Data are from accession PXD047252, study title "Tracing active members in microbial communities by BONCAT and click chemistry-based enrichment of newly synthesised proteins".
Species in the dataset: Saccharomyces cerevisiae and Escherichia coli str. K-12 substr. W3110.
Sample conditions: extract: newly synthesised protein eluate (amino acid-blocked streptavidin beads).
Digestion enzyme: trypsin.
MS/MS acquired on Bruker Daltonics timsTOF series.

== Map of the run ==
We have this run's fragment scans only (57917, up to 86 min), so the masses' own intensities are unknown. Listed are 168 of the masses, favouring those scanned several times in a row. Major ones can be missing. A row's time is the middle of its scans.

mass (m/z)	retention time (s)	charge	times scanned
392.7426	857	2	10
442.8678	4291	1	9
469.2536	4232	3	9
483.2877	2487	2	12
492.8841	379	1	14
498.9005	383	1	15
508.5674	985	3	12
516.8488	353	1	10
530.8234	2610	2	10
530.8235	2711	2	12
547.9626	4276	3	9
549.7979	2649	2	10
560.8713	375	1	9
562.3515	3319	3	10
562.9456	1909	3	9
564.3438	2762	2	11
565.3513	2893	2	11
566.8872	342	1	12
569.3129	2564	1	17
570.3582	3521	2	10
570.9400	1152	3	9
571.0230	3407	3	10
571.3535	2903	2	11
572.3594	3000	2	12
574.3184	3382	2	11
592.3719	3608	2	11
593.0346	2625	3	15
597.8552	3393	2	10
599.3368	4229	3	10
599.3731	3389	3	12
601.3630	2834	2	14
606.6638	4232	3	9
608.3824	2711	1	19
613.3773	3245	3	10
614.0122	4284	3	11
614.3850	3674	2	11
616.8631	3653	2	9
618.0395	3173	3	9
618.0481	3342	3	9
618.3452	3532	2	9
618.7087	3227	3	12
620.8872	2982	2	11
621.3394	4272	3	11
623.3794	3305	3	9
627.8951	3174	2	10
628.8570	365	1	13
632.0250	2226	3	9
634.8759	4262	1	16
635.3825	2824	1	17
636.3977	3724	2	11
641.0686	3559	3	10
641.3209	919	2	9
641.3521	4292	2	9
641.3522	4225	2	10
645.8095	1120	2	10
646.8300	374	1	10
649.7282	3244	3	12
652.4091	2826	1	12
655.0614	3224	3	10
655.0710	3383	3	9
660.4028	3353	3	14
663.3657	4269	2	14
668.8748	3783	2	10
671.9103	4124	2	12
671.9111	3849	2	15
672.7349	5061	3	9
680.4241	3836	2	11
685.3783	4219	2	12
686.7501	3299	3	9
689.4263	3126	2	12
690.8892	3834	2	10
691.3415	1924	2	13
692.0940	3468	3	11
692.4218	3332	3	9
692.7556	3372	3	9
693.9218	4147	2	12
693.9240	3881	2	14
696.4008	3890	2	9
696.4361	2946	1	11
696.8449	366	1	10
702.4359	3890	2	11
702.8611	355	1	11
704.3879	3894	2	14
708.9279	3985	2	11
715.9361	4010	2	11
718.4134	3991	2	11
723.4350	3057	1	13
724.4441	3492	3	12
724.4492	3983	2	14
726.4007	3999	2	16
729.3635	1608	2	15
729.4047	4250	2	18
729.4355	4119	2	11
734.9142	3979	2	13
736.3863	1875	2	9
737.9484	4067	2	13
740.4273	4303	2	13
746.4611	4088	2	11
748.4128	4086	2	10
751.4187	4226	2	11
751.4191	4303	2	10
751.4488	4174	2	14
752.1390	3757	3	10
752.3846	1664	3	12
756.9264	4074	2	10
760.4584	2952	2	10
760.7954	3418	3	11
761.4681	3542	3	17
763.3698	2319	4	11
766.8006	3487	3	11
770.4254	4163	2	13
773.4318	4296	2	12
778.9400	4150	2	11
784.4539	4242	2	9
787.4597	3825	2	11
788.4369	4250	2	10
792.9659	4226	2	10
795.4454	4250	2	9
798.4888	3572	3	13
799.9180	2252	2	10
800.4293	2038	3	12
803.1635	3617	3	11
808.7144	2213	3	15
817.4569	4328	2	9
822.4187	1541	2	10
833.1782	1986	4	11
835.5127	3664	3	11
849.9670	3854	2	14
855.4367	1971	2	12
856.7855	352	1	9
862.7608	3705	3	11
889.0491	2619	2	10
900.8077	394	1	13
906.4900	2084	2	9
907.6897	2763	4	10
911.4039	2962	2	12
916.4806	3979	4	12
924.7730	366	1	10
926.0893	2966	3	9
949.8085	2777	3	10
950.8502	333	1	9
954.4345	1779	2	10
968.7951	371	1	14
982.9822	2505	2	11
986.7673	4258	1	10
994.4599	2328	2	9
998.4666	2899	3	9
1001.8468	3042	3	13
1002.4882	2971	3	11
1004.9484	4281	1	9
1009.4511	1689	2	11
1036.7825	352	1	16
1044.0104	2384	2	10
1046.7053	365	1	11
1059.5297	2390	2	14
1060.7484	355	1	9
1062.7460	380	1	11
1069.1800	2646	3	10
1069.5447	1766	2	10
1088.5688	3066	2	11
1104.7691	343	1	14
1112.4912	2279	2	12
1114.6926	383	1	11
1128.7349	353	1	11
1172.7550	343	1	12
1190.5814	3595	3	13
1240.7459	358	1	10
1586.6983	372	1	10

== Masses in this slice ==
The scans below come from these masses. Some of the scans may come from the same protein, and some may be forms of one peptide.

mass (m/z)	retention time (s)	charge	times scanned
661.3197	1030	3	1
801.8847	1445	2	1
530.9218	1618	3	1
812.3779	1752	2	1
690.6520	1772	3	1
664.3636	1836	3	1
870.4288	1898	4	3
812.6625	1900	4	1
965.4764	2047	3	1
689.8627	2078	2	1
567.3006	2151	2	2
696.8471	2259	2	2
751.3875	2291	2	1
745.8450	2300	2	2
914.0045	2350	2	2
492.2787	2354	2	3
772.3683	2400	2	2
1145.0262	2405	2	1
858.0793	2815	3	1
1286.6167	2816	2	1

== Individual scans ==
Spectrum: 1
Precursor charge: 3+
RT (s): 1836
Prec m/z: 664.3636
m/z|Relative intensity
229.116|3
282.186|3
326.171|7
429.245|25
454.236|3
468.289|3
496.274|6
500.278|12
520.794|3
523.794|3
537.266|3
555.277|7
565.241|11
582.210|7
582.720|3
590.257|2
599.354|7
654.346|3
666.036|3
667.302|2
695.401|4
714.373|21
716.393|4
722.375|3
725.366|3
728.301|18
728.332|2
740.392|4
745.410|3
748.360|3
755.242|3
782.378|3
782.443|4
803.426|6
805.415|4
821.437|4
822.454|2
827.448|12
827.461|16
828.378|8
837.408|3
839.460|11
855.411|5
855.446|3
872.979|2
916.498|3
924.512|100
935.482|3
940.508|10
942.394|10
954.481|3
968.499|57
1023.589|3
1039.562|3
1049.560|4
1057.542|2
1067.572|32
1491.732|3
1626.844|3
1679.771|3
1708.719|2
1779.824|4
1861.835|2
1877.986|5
Leading candidate: none found

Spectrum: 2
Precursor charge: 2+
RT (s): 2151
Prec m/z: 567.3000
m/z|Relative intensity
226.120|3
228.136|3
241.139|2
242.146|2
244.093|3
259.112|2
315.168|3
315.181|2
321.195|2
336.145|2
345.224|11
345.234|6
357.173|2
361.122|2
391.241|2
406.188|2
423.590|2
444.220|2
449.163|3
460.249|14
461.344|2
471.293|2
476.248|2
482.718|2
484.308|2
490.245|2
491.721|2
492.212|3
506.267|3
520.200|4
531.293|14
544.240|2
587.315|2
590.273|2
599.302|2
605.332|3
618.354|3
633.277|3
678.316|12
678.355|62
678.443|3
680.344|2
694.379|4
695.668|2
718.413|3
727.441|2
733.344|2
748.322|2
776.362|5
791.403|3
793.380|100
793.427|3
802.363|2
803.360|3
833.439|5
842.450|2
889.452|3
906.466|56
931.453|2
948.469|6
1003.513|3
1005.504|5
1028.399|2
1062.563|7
Leading candidate: AGVIDFADAVR, probability 99%
Source protein: Malonyl CoA-acyl carrier protein transacylase (fabD, Q8X8I7)
Explained peaks:
- b3+, 228.14
- y3+, 345.22
- internal-ADAV, 357.17
- y4+, 460.25
- y5+, 531.29
- y6+, 678.36
- y7-NH3+, 776.36
- y7+, 793.38
- y8-NH3+, 889.45
- y8+, 906.47
- y10+, 1062.56

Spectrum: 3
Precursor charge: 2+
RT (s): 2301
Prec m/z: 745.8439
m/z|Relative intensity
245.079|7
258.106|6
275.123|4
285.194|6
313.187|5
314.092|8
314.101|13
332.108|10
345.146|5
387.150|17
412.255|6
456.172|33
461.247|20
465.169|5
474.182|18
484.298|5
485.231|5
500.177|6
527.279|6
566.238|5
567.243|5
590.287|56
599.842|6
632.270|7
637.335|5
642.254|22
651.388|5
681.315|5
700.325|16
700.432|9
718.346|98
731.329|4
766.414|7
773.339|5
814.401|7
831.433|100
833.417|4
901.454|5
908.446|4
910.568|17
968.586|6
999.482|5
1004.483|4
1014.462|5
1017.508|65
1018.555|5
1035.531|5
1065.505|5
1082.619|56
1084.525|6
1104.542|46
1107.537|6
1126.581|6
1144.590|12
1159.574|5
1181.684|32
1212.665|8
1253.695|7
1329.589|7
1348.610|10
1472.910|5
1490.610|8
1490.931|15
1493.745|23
Leading candidate: no peptide assigned

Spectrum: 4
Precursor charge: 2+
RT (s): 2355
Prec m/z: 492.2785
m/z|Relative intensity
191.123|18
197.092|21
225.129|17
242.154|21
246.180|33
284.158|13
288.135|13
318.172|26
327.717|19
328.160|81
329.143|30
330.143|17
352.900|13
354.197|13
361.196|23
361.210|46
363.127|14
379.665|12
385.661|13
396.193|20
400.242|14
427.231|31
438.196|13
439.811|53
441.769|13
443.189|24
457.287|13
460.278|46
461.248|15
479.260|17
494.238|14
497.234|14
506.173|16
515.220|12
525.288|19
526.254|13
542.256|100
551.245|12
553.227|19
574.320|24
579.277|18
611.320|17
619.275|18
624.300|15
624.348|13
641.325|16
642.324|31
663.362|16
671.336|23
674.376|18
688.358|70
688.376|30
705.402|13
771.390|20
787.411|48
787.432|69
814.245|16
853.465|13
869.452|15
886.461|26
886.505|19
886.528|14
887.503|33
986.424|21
Leading candidate: PVVNNVDVK, probability 99%
Source protein: Malonyl CoA-acyl carrier protein transacylase (fabD, Q8X8I7)
Explained peaks:
- y2+, 246.18
- internal-VNN, 328.16
- internal-NVD, 329.14
- y3+, 361.21
- internal-VVNN, 427.23
- internal-NNVD, 443.19
- y4+, 460.28
- y5+, 574.32
- y6-NH3+, 671.34
- y6+, 688.36
- y7+, 787.43
- y8+, 886.51

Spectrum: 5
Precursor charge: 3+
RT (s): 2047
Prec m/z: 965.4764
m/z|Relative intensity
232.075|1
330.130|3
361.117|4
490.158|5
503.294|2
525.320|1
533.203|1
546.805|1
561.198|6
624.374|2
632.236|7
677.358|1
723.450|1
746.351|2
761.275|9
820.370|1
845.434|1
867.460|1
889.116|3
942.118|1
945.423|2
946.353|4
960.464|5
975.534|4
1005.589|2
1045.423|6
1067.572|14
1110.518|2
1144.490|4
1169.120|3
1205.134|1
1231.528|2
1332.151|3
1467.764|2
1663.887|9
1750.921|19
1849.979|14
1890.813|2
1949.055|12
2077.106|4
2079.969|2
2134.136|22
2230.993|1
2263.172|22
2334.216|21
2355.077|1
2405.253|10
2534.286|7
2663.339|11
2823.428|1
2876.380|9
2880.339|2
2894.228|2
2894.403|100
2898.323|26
Leading candidate: AC(cam)EEAAEGQVVSPVNFNSPGQVVIAGHK, probability 99%
Source protein: Malonyl CoA-acyl carrier protein transacylase (fabD, Q8X8I7)
Explained peaks:
- b2+, 232.08
- internal-EEA, 330.13
- b3+, 361.12
- b4+, 490.16
- y10++, 503.29
- y5+, 525.32
- a5+, 533.20
- y11++, 546.81
- b5+, 561.20
- y6+, 624.37
- b6+, 632.24
- y13++, 677.36
- y7+, 723.45
- b7+, 761.28
- y25+++, 845.43
- y17-NH3++, 867.46
- b9+, 946.35
- y10+, 1005.59
- b10+, 1045.42
- y21++, 1067.57
- b11+, 1144.49
- b12+, 1231.53
- y14+, 1467.76
- y16+, 1663.89
- y17+, 1750.92
- y18+, 1849.98
- y19+, 1949.06
- y20+, 2077.11
- y21+, 2134.14
- y22+, 2263.17
- y23+, 2334.22
- y24+, 2405.25
- y25+, 2534.29
- y26+, 2663.34
- p+, 2894.40

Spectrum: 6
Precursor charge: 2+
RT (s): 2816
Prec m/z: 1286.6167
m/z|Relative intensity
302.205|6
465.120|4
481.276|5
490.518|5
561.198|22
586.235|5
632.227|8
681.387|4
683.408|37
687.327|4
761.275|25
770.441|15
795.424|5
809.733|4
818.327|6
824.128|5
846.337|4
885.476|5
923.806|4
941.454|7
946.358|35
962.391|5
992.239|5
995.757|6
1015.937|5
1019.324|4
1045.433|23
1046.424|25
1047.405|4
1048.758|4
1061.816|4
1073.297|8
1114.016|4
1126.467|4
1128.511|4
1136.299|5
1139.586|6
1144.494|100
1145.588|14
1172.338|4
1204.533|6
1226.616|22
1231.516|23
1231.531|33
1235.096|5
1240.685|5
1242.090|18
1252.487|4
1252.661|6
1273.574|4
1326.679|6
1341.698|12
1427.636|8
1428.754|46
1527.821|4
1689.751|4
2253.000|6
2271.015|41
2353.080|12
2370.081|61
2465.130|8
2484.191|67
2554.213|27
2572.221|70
Relative to scan 5, this peptide measures about 322.19 Da lighter. Recurring here: scan 5's b5+, b6+, b7+, b9+, b10+, b11+ and b12+. Shifted by that mass: scan 5's y10+ to 683.41 (y7+ here), y14+ to 1145.59 (y11+ here), y16+ to 1341.70 (y13+ here), y17+ to 1428.75 (y14+ here), y18+ to 1527.82 (y15+ here).
Leading candidate: AC(cam)EEAAEGQVVSPVNFNSPGQVVIA, probability 99%
Source protein: Malonyl CoA-acyl carrier protein transacylase (fabD, Q8X8I7)
Explained peaks:
- y3+, 302.21
- internal-PGQVV, 481.28
- b5+, 561.20
- b6+, 632.23
- y7+, 683.41
- b7+, 761.28
- y8+, 770.44
- b9+, 946.36
- b10+, 1045.43
- b11-H2O+, 1126.47
- b11+, 1144.49
- y11+, 1145.59
- b12+, 1231.53
- y13+, 1341.70
- b14+, 1427.64
- y14+, 1428.75
- y15+, 1527.82
- b22-H2O+, 2253.00
- b22+, 2271.02
- b23-NH3+, 2353.08
- b23+, 2370.08
- b24-H2O+, 2465.13
- y24-NH3+, 2484.19
- p+, 2572.22

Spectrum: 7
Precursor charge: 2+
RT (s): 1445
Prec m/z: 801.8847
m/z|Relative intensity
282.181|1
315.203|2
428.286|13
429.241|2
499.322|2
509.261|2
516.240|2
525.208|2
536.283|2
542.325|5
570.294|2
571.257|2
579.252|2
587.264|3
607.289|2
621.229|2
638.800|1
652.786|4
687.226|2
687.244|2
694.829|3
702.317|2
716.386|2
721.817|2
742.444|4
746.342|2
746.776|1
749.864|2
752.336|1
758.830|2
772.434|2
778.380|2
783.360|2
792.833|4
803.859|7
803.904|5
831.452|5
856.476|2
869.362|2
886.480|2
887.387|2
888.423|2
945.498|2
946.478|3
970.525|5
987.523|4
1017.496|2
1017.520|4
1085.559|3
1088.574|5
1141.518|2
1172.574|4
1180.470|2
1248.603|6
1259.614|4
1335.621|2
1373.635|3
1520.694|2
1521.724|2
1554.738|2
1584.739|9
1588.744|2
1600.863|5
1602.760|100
Leading candidate: VDESSDNNSLLNPAK, probability 90%
Source protein: Kdo(2)-lipid A phosphoethanolamine 7''-transferase (eptB, P37661)
Explained peaks:
- y3+, 315.20
- y4+, 429.24
- y5+, 542.33
- y13++, 694.83
- y7+, 742.44
- y14++, 752.34
- y8+, 856.48
- y9+, 970.53
- y10+, 1085.56
- y11+, 1172.57
- y12+, 1259.61

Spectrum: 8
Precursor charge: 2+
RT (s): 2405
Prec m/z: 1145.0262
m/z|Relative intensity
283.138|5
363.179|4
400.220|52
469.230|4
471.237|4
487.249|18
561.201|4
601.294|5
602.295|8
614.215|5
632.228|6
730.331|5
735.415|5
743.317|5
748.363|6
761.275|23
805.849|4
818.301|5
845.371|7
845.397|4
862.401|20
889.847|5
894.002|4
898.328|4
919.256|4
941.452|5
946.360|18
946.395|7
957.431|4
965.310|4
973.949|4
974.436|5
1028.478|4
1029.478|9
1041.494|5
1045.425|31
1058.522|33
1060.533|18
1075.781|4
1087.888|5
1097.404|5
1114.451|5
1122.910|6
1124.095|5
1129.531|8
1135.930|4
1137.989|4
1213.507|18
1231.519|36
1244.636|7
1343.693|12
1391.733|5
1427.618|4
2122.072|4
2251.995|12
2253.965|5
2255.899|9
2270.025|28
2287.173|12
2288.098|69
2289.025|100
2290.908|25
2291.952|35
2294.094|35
Compared with scan 6, the neutral mass is about 283.18 Da lighter. Shared peaks include that scan's b5+, b6+, b7+, b9+, b10+ and b12+. Moved by the same mass: that scan's y7+ to 400.22 (y4+ here), y8+ to 487.25 (y5+ here), y11+ to 862.40 (y8+ here), y13+ to 1058.52 (y10+ here), y15+ to 1244.64 (y12+ here).
Leading candidate: AC(cam)EEAAEGQVVSPVNFNSPGQV, probability 98%
Source protein: Malonyl CoA-acyl carrier protein transacylase (fabD, Q8X8I7)
Explained peaks:
- internal-PGQ, 283.14
- y4+, 400.22
- y5+, 487.25
- b5+, 561.20
- y6+, 601.29
- b6-H2O+, 614.22
- b6+, 632.23
- y7+, 748.36
- b7+, 761.28
- b8+, 818.30
- y8-NH3+, 845.37
- y8+, 862.40
- b9+, 946.36
- y10-NH3+, 1041.49
- b10+, 1045.43
- y10+, 1058.52
- b12-H2O+, 1213.51
- b12+, 1231.52
- y12+, 1244.64
- y13+, 1343.69

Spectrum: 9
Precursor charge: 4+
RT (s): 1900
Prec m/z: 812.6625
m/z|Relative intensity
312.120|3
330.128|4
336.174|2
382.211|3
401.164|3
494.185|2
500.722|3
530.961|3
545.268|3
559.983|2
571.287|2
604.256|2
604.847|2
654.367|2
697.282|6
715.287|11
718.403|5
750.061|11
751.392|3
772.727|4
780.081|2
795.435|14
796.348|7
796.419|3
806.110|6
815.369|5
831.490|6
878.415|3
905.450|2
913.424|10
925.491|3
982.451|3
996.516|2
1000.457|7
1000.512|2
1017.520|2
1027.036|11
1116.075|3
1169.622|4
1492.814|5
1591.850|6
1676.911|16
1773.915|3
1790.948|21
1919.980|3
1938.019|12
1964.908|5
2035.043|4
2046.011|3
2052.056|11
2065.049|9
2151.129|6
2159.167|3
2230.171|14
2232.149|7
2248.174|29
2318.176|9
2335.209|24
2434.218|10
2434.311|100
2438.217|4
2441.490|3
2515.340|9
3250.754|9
Leading candidate: EEAAEGQVVSPVNFNSPGQVVIAGHKEAVER, probability 99%
Source protein: Malonyl CoA-acyl carrier protein transacylase (fabD, Q8X8I7)
Explained peaks:
- b3-H2O+, 312.12
- b3+, 330.13
- b4+, 401.16
- y11++, 604.85
- y12++, 654.37
- b7-H2O+, 697.28
- b7+, 715.29
- y13++, 718.40
- y21+++, 750.06
- y15++, 795.44
- b8-H2O+, 796.35
- b9+, 913.42
- y8+, 925.49
- b10-H2O+, 982.45
- y9+, 996.52
- b10+, 1000.46
- y19-H2O++, 1017.52
- y21-NH3++, 1116.08
- y14+, 1492.81
- y16+, 1676.91
- y17-NH3+, 1773.92
- y17+, 1790.95
- y18-H2O+, 1919.98
- y18+, 1938.02
- y19-NH3+, 2035.04
- y19+, 2052.06
- y20+, 2151.13
- y21-H2O+, 2230.17
- y21+, 2248.17
- y22-NH3+, 2318.18
- y22+, 2335.21
- y23+, 2434.31
- y24-H2O+, 2515.34

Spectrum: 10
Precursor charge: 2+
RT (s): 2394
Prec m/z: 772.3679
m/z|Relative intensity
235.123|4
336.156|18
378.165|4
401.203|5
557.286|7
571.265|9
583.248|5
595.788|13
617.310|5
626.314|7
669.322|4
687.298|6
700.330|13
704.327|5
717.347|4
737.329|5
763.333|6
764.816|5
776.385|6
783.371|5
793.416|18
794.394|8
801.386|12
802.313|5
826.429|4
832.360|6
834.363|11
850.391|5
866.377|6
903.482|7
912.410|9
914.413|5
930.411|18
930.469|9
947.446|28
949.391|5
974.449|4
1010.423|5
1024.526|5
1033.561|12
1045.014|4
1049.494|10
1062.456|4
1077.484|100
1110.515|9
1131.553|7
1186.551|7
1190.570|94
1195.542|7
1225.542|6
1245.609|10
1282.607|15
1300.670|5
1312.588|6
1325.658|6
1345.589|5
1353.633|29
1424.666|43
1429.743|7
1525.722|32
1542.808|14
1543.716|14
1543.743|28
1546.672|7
Leading candidate: KDPPFDTEFIYAT, probability 99%
Source protein: Glutathione synthetase (gshB, P58578)
Explained peaks:
- y3-H2O+, 336.16
- internal-TEF, 378.17
- b10++, 595.79
- internal-PPFDTE, 687.30
- b6+, 700.33
- b12-NH3++, 704.33
- b7-H2O+, 783.37
- b8-H2O+, 912.41
- b8+, 930.41
- a9+, 1049.49
- b9+, 1077.48
- b10+, 1190.57
- y11-H2O+, 1282.61
- b11+, 1353.63
- b12+, 1424.67

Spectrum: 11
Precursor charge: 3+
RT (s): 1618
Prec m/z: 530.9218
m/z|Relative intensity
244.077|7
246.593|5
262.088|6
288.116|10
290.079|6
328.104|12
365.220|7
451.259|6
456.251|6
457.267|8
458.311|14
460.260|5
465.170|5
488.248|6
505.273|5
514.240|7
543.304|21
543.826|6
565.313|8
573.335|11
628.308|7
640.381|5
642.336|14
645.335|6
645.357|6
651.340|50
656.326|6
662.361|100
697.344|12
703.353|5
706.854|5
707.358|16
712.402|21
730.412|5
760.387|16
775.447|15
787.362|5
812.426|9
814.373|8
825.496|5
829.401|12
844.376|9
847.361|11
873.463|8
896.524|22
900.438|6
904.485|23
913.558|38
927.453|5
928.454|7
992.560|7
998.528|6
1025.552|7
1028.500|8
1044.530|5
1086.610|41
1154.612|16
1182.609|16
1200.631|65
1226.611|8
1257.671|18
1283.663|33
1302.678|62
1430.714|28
Leading candidate: C(cam)ETN(deam)GDAIRDALVR, probability 95%
Source protein: Malonyl CoA-acyl carrier protein transacylase (fabD, Q8X8I7)
Explained peaks:
- a2+, 262.09
- b2+, 290.08
- y6++, 365.22
- internal-DAIR, 456.25
- y4+, 458.31
- y10++, 543.30
- y5+, 573.34
- y12-H2O++, 642.34
- y12++, 651.34
- y13-H2O++, 706.85
- y13-NH3++, 707.36
- y6-NH3+, 712.40
- y7-NH3+, 825.50
- y8-NH3+, 896.52
- y8+, 913.56
- y11-H2O+, 1182.61
- y11+, 1200.63
- y12-H2O+, 1283.66
- y13+, 1430.71

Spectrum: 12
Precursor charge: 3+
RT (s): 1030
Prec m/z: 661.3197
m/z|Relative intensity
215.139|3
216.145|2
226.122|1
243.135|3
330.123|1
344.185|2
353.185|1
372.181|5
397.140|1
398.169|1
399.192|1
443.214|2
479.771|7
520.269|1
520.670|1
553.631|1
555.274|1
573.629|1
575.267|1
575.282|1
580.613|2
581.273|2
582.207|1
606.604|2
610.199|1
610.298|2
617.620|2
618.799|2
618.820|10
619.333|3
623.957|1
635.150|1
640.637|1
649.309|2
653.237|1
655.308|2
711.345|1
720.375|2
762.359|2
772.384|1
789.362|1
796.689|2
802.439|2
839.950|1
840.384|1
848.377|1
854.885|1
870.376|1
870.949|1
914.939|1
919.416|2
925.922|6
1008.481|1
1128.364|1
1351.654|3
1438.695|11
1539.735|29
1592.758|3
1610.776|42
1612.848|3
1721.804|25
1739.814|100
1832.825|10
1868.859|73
Leading candidate: no peptide assigned

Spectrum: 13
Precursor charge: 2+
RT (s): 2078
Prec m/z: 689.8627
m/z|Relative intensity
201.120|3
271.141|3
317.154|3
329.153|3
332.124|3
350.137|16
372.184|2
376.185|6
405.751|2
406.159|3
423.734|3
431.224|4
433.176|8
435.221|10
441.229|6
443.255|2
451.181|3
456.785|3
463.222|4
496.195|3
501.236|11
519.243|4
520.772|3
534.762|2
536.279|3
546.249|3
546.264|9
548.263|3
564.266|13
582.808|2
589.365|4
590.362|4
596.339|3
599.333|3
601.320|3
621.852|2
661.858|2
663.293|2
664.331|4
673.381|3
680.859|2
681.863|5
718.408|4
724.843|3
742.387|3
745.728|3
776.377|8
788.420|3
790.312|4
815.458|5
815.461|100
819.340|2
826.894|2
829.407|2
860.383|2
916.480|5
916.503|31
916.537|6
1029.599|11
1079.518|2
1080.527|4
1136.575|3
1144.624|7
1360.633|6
Leading candidate: FSDLTPETLVTR, probability 99%
Source protein: Glutathione synthetase (gshB, P58578)
Explained peaks:
- b3-H2O+, 332.12
- b3+, 350.14
- a4+, 435.22
- b4+, 463.22
- b5-H2O+, 546.25
- b5+, 564.27
- y5+, 589.37
- p-H2O++, 680.86
- y6+, 718.41
- y7+, 815.46
- y8+, 916.50
- y9+, 1029.60
- y10+, 1144.62

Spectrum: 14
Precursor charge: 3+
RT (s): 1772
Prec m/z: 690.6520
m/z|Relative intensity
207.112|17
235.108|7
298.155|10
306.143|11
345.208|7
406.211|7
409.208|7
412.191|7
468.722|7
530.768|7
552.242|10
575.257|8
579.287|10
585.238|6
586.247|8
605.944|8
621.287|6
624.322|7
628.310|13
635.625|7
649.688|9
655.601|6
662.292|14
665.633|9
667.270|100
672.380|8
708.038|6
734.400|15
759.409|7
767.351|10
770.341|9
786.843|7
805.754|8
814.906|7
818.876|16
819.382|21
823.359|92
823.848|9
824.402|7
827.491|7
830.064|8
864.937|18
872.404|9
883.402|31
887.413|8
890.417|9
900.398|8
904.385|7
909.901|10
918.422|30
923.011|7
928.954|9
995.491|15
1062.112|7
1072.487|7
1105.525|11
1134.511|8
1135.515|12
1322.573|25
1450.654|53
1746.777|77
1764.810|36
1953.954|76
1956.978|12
Leading candidate: SFAQWKPEC(cam)IGVDSGC(cam)TK, probability 99%
Source protein: Kdo(2)-lipid A phosphoethanolamine 7''-transferase (eptB, P37661)
Explained peaks:
- a2+, 207.11
- b2+, 235.11
- b3+, 306.14
- y8++, 412.19
- y9++, 468.72
- y5+, 552.24
- y6+, 667.27
- y14++, 818.88
- y14++ M+1, 819.38
- y8+, 823.36
- y16-NH3++, 909.90
- y16++, 918.42
- b9+, 1134.51
- b9+ M+1, 1135.52
- y12+, 1322.57
- y13+, 1450.65
- y15-H2O+, 1746.78
- y15+, 1764.81

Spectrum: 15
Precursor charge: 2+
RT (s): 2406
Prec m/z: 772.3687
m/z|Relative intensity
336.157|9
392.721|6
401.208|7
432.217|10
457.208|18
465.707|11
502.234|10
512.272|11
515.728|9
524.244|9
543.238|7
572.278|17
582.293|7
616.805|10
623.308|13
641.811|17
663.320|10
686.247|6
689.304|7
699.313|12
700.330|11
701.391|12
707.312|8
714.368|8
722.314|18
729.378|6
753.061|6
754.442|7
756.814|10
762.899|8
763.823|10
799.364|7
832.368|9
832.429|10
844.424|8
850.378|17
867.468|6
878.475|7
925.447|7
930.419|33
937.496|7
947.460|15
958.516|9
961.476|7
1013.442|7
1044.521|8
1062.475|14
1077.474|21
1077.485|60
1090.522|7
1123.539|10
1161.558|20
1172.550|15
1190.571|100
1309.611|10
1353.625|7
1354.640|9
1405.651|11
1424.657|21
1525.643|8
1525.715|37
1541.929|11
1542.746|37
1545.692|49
The same precursor as scan 10 and at about the same time. Recurring here: that scan's b6+, b8+, b9+, b10+, b11+ and b12+.
Leading candidate: KDPPFDTEFIYAT, probability 99%
Source protein: Glutathione synthetase (gshB, P58578)
Explained peaks:
- y3-H2O+, 336.16
- b8-NH3++, 457.21
- b8++, 465.71
- b6+, 700.33
- y7+, 844.42
- b8+, 930.42
- b9+, 1077.49
- b10-H2O+, 1172.55
- b10+, 1190.57
- b11+, 1353.63
- b12+, 1424.66

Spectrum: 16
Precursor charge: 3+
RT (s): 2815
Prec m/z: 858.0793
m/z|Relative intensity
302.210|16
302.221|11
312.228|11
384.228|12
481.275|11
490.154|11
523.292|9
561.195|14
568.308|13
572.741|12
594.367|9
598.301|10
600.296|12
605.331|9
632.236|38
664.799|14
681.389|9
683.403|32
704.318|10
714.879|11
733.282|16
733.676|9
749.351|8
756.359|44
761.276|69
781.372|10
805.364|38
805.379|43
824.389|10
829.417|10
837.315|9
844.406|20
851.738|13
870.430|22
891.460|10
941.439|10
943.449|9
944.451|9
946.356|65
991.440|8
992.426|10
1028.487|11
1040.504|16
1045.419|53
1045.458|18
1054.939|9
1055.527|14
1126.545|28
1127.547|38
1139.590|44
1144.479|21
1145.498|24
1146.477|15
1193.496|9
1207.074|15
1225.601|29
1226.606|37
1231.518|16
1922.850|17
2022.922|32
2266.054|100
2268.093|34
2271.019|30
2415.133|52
The same neutral mass as scan 6, at another charge and at about the same time. The peaks in common include that scan's b7+, b9+, b10+, b11+, b12+, b22+, y3+ and y7+.
Leading candidate: AC(cam)EEAAEGQVVSPVNFNSPGQVVIA, probability 90%
Source protein: Malonyl CoA-acyl carrier protein transacylase (fabD, Q8X8I7)
Explained peaks:
- y3+, 302.21
- internal-VVI, 312.23
- internal-PGQVV, 481.28
- b4+, 490.15
- b5+, 561.20
- b6+, 632.24
- y7+, 683.40
- a7+, 733.28
- b7+, 761.28
- b9+, 946.36
- b10+, 1045.42
- b11+, 1144.48
- b12+, 1231.52
- b22+, 2271.02

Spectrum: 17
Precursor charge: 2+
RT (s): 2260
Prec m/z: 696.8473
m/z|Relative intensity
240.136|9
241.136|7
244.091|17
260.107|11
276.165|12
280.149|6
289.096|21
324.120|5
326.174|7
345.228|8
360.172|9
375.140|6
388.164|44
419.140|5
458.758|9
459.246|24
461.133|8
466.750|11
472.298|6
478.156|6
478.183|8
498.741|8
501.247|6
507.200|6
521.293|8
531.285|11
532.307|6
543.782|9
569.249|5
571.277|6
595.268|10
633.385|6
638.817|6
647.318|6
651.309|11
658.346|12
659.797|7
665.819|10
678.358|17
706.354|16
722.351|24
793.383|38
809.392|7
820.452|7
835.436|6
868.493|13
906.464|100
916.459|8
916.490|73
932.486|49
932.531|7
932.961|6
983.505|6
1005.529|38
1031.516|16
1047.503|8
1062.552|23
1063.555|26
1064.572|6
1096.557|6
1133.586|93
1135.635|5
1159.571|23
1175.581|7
Relative to scan 2, this peptide measures about 259.09 Da heavier. Recurring here: that scan's y3+, y5+, y6+, y7+, y8+ and y10+.
Leading candidate: VC(cam)AGVIDFADAVR, probability 99%
Source protein: Malonyl CoA-acyl carrier protein transacylase (fabD, Q8X8I7)
Explained peaks:
- b2+, 260.11
- internal-C(cam)AG, 289.10
- y3+, 345.23
- a4+, 360.17
- b4+, 388.16
- y5+, 531.29
- y12++, 647.32
- y6+, 678.36
- y7+, 793.38
- y8+, 906.46
- y9+, 1005.53
- y10+, 1062.55
- y10+ M+1, 1063.56
- y11+, 1133.59

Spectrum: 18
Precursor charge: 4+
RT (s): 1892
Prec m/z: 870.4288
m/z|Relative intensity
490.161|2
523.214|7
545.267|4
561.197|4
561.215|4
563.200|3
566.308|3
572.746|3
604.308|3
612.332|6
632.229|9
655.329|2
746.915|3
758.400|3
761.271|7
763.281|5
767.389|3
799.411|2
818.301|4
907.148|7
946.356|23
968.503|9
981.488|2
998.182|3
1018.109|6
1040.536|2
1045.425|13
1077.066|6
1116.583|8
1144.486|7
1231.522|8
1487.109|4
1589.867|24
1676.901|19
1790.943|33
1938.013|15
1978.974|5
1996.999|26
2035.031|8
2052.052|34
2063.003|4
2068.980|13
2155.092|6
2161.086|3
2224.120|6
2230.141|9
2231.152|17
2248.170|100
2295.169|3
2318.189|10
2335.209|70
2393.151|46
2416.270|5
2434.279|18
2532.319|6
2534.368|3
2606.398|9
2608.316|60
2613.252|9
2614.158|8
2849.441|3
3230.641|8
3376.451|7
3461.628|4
Compared with scan 9, the neutral mass is about 231.07 Da heavier. The peaks in common include scan 9's y16+, y17+, y18+, y19+, y21+, y22+ and y23+. Shifted by that mass: that scan's b3+ to 561.20 (b5+ here), b4+ to 632.23 (b6+ here), b7+ to 946.36 (b9+ here), b9+ to 1144.49 (b11+ here), b10+ to 1231.52 (b12+ here).
Leading candidate: AC(cam)EEAAEGQVVSPVNFNSPGQVVIAGHKEAVER, probability 90%
Source protein: Malonyl CoA-acyl carrier protein transacylase (fabD, Q8X8I7)
Explained peaks:
- b4+, 490.16
- b5+, 561.20
- b6+, 632.23
- y14++, 746.92
- b7+, 761.27
- b8+, 818.30
- b9+, 946.36
- b10+, 1045.43
- b11+, 1144.49
- b12+, 1231.52
- y15+, 1589.87
- y16+, 1676.90
- y17+, 1790.94
- y18+, 1938.01
- y19-NH3+, 2035.03
- y19+, 2052.05
- y21-H2O+, 2230.14
- y21-NH3+, 2231.15
- y21+, 2248.17
- y22-NH3+, 2318.19
- y22+, 2335.21
- y23-H2O+, 2416.27
- y23+, 2434.28
- y31-NH3+, 3230.64

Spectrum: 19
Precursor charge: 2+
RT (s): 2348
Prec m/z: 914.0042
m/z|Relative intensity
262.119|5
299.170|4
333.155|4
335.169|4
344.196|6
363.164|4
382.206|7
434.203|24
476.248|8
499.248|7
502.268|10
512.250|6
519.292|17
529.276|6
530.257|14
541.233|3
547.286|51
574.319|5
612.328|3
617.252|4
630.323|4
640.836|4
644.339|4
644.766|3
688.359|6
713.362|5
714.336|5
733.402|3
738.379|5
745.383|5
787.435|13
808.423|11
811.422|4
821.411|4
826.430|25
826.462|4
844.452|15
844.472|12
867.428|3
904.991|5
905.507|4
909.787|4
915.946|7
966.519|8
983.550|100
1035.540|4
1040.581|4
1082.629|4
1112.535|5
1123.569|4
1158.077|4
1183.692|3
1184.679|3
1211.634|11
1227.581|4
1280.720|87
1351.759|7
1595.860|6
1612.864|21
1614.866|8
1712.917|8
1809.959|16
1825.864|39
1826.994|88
Compared with scan 4, this peptide measures about 843.45 Da heavier. Recurring here: that scan's y5+, y6+ and y7+.
Leading candidate: ITFNAPTVPVVNNVDVK, probability 99%
Source protein: Malonyl CoA-acyl carrier protein transacylase (fabD, Q8X8I7)
Explained peaks:
- internal-FN, 262.12
- internal-FNA, 333.16
- b3-H2O+, 344.20
- internal-TFN, 363.16
- internal-TFNA, 434.20
- b4+, 476.25
- a5+, 519.29
- b5-H2O+, 529.28
- b5-NH3+, 530.26
- b5+, 547.29
- y5+, 574.32
- b6+, 644.34
- y6+, 688.36
- y14++, 733.40
- b7+, 745.38
- y7+, 787.44
- b8+, 844.45
- p-H2O++, 904.99
- y9-NH3+, 966.52
- y9+, 983.55
- b10+, 1040.58
- y10+, 1082.63
- y12+, 1280.72
- y13+, 1351.76
- y15-NH3+, 1595.86
- y15+, 1612.86
- p+, 1826.99

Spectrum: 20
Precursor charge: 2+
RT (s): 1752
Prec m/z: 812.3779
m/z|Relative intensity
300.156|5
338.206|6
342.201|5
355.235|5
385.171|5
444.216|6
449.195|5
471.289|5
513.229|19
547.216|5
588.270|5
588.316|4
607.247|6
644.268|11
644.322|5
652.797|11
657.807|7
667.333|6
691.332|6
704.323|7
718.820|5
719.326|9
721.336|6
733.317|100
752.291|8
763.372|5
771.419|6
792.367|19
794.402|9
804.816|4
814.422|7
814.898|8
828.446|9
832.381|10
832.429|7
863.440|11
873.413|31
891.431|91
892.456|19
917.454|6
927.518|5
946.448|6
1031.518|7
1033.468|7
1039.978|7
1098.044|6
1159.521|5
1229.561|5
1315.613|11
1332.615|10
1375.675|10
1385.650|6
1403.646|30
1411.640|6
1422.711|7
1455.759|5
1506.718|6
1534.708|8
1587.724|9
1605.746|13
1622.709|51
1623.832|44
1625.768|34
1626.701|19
Leading candidate: GKFMQEAVPEGTGAMA, probability 90%
Source protein: Malonyl CoA-acyl carrier protein transacylase (fabD, Q8X8I7)
Explained peaks:
- internal-EAV, 300.16
- internal-PEGT, 385.17
- internal-PEGTGA, 513.23
- b13-H2O++, 657.81
- b6+, 721.34
- y8+, 733.32
- b7+, 792.37
- y9+, 832.38
- a8+, 863.44
- b8-H2O+, 873.41
- b8+, 891.43
- b13-NH3+, 1315.61
- b13+, 1332.62
- b14-H2O+, 1385.65
- b14+, 1403.65
- b15+, 1534.71

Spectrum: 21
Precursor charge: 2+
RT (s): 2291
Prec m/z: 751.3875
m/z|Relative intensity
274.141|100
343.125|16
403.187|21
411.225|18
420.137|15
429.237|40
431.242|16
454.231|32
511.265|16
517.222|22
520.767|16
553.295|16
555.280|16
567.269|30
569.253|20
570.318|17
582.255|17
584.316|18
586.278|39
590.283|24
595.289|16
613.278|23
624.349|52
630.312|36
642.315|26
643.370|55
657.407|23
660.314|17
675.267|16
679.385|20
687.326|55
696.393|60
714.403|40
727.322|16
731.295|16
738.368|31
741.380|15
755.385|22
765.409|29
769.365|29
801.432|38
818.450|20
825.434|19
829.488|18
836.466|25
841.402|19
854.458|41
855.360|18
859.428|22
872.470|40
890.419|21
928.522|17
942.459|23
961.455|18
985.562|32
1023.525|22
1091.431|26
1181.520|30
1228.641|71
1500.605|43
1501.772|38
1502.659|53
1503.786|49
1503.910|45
Leading candidate: IVDTLTASALNEPSA, probability 99%
Source protein: Malonyl CoA-acyl carrier protein transacylase (fabD, Q8X8I7)
Explained peaks:
- y3+, 274.14
- y4+, 403.19
- b4-H2O+, 411.23
- b4+, 429.24
- internal-LNEP, 454.23
- y5+, 517.22
- y6-NH3+, 613.28
- y6+, 630.31
- b6+, 643.37
- b7-H2O+, 696.39
- b7+, 714.40
- b8+, 801.43
- y9-H2O+, 841.40
- b9-H2O+, 854.46
- y9+, 859.43
- b9+, 872.47
- y10-H2O+, 942.46
- b10+, 985.56
- b12+, 1228.64
- p+, 1501.77

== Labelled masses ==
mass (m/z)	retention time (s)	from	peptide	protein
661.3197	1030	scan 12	not assigned	-
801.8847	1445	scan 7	VDESSDNNSLLNPAK	eptB
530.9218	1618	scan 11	C(cam)ETN(deam)GDAIRDALVR	fabD
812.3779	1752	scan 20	GKFMQEAVPEGTGAMA	fabD
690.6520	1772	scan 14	SFAQWKPEC(cam)IGVDSGC(cam)TK	eptB
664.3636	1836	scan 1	not assigned	-
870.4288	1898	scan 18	AC(cam)EEAAEGQVVSPVNFNSPGQVVIAGHKEAVER	fabD
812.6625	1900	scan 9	EEAAEGQVVSPVNFNSPGQVVIAGHKEAVER	fabD
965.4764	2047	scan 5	AC(cam)EEAAEGQVVSPVNFNSPGQVVIAGHK	fabD
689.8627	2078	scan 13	FSDLTPETLVTR	gshB
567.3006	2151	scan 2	AGVIDFADAVR	fabD
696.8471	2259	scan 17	VC(cam)AGVIDFADAVR	fabD
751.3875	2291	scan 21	IVDTLTASALNEPSA	fabD
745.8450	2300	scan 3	not assigned	-
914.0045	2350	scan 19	ITFNAPTVPVVNNVDVK	fabD
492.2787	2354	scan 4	PVVNNVDVK	fabD
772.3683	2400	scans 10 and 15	KDPPFDTEFIYAT	gshB
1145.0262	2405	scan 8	AC(cam)EEAAEGQVVSPVNFNSPGQV	fabD
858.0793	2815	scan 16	AC(cam)EEAAEGQVVSPVNFNSPGQVVIA	fabD
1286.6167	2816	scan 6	AC(cam)EEAAEGQVVSPVNFNSPGQVVIA	fabD

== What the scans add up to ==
- Scans 2, 4, 5, 6, 8, 9, 11, 16, 17, 18, 19, 20 and 21: 12 peptides of Malonyl CoA-acyl carrier protein transacylase (fabD, Q8X8I7). These scans cover residues 100-112, 118-133, 146-178, 219-249 and 288-302 of its 309 residues.
- Scans 7 and 14: 2 peptides of Kdo(2)-lipid A phosphoethanolamine 7''-transferase (eptB, P37661). These scans cover residues 221-235 and 410-427 of its 563 residues.
- Scans 10, 13 and 15: 2 peptides of Glutathione synthetase (gshB, P58578). These scans cover residues 87-99 and 131-142 of its 315 residues.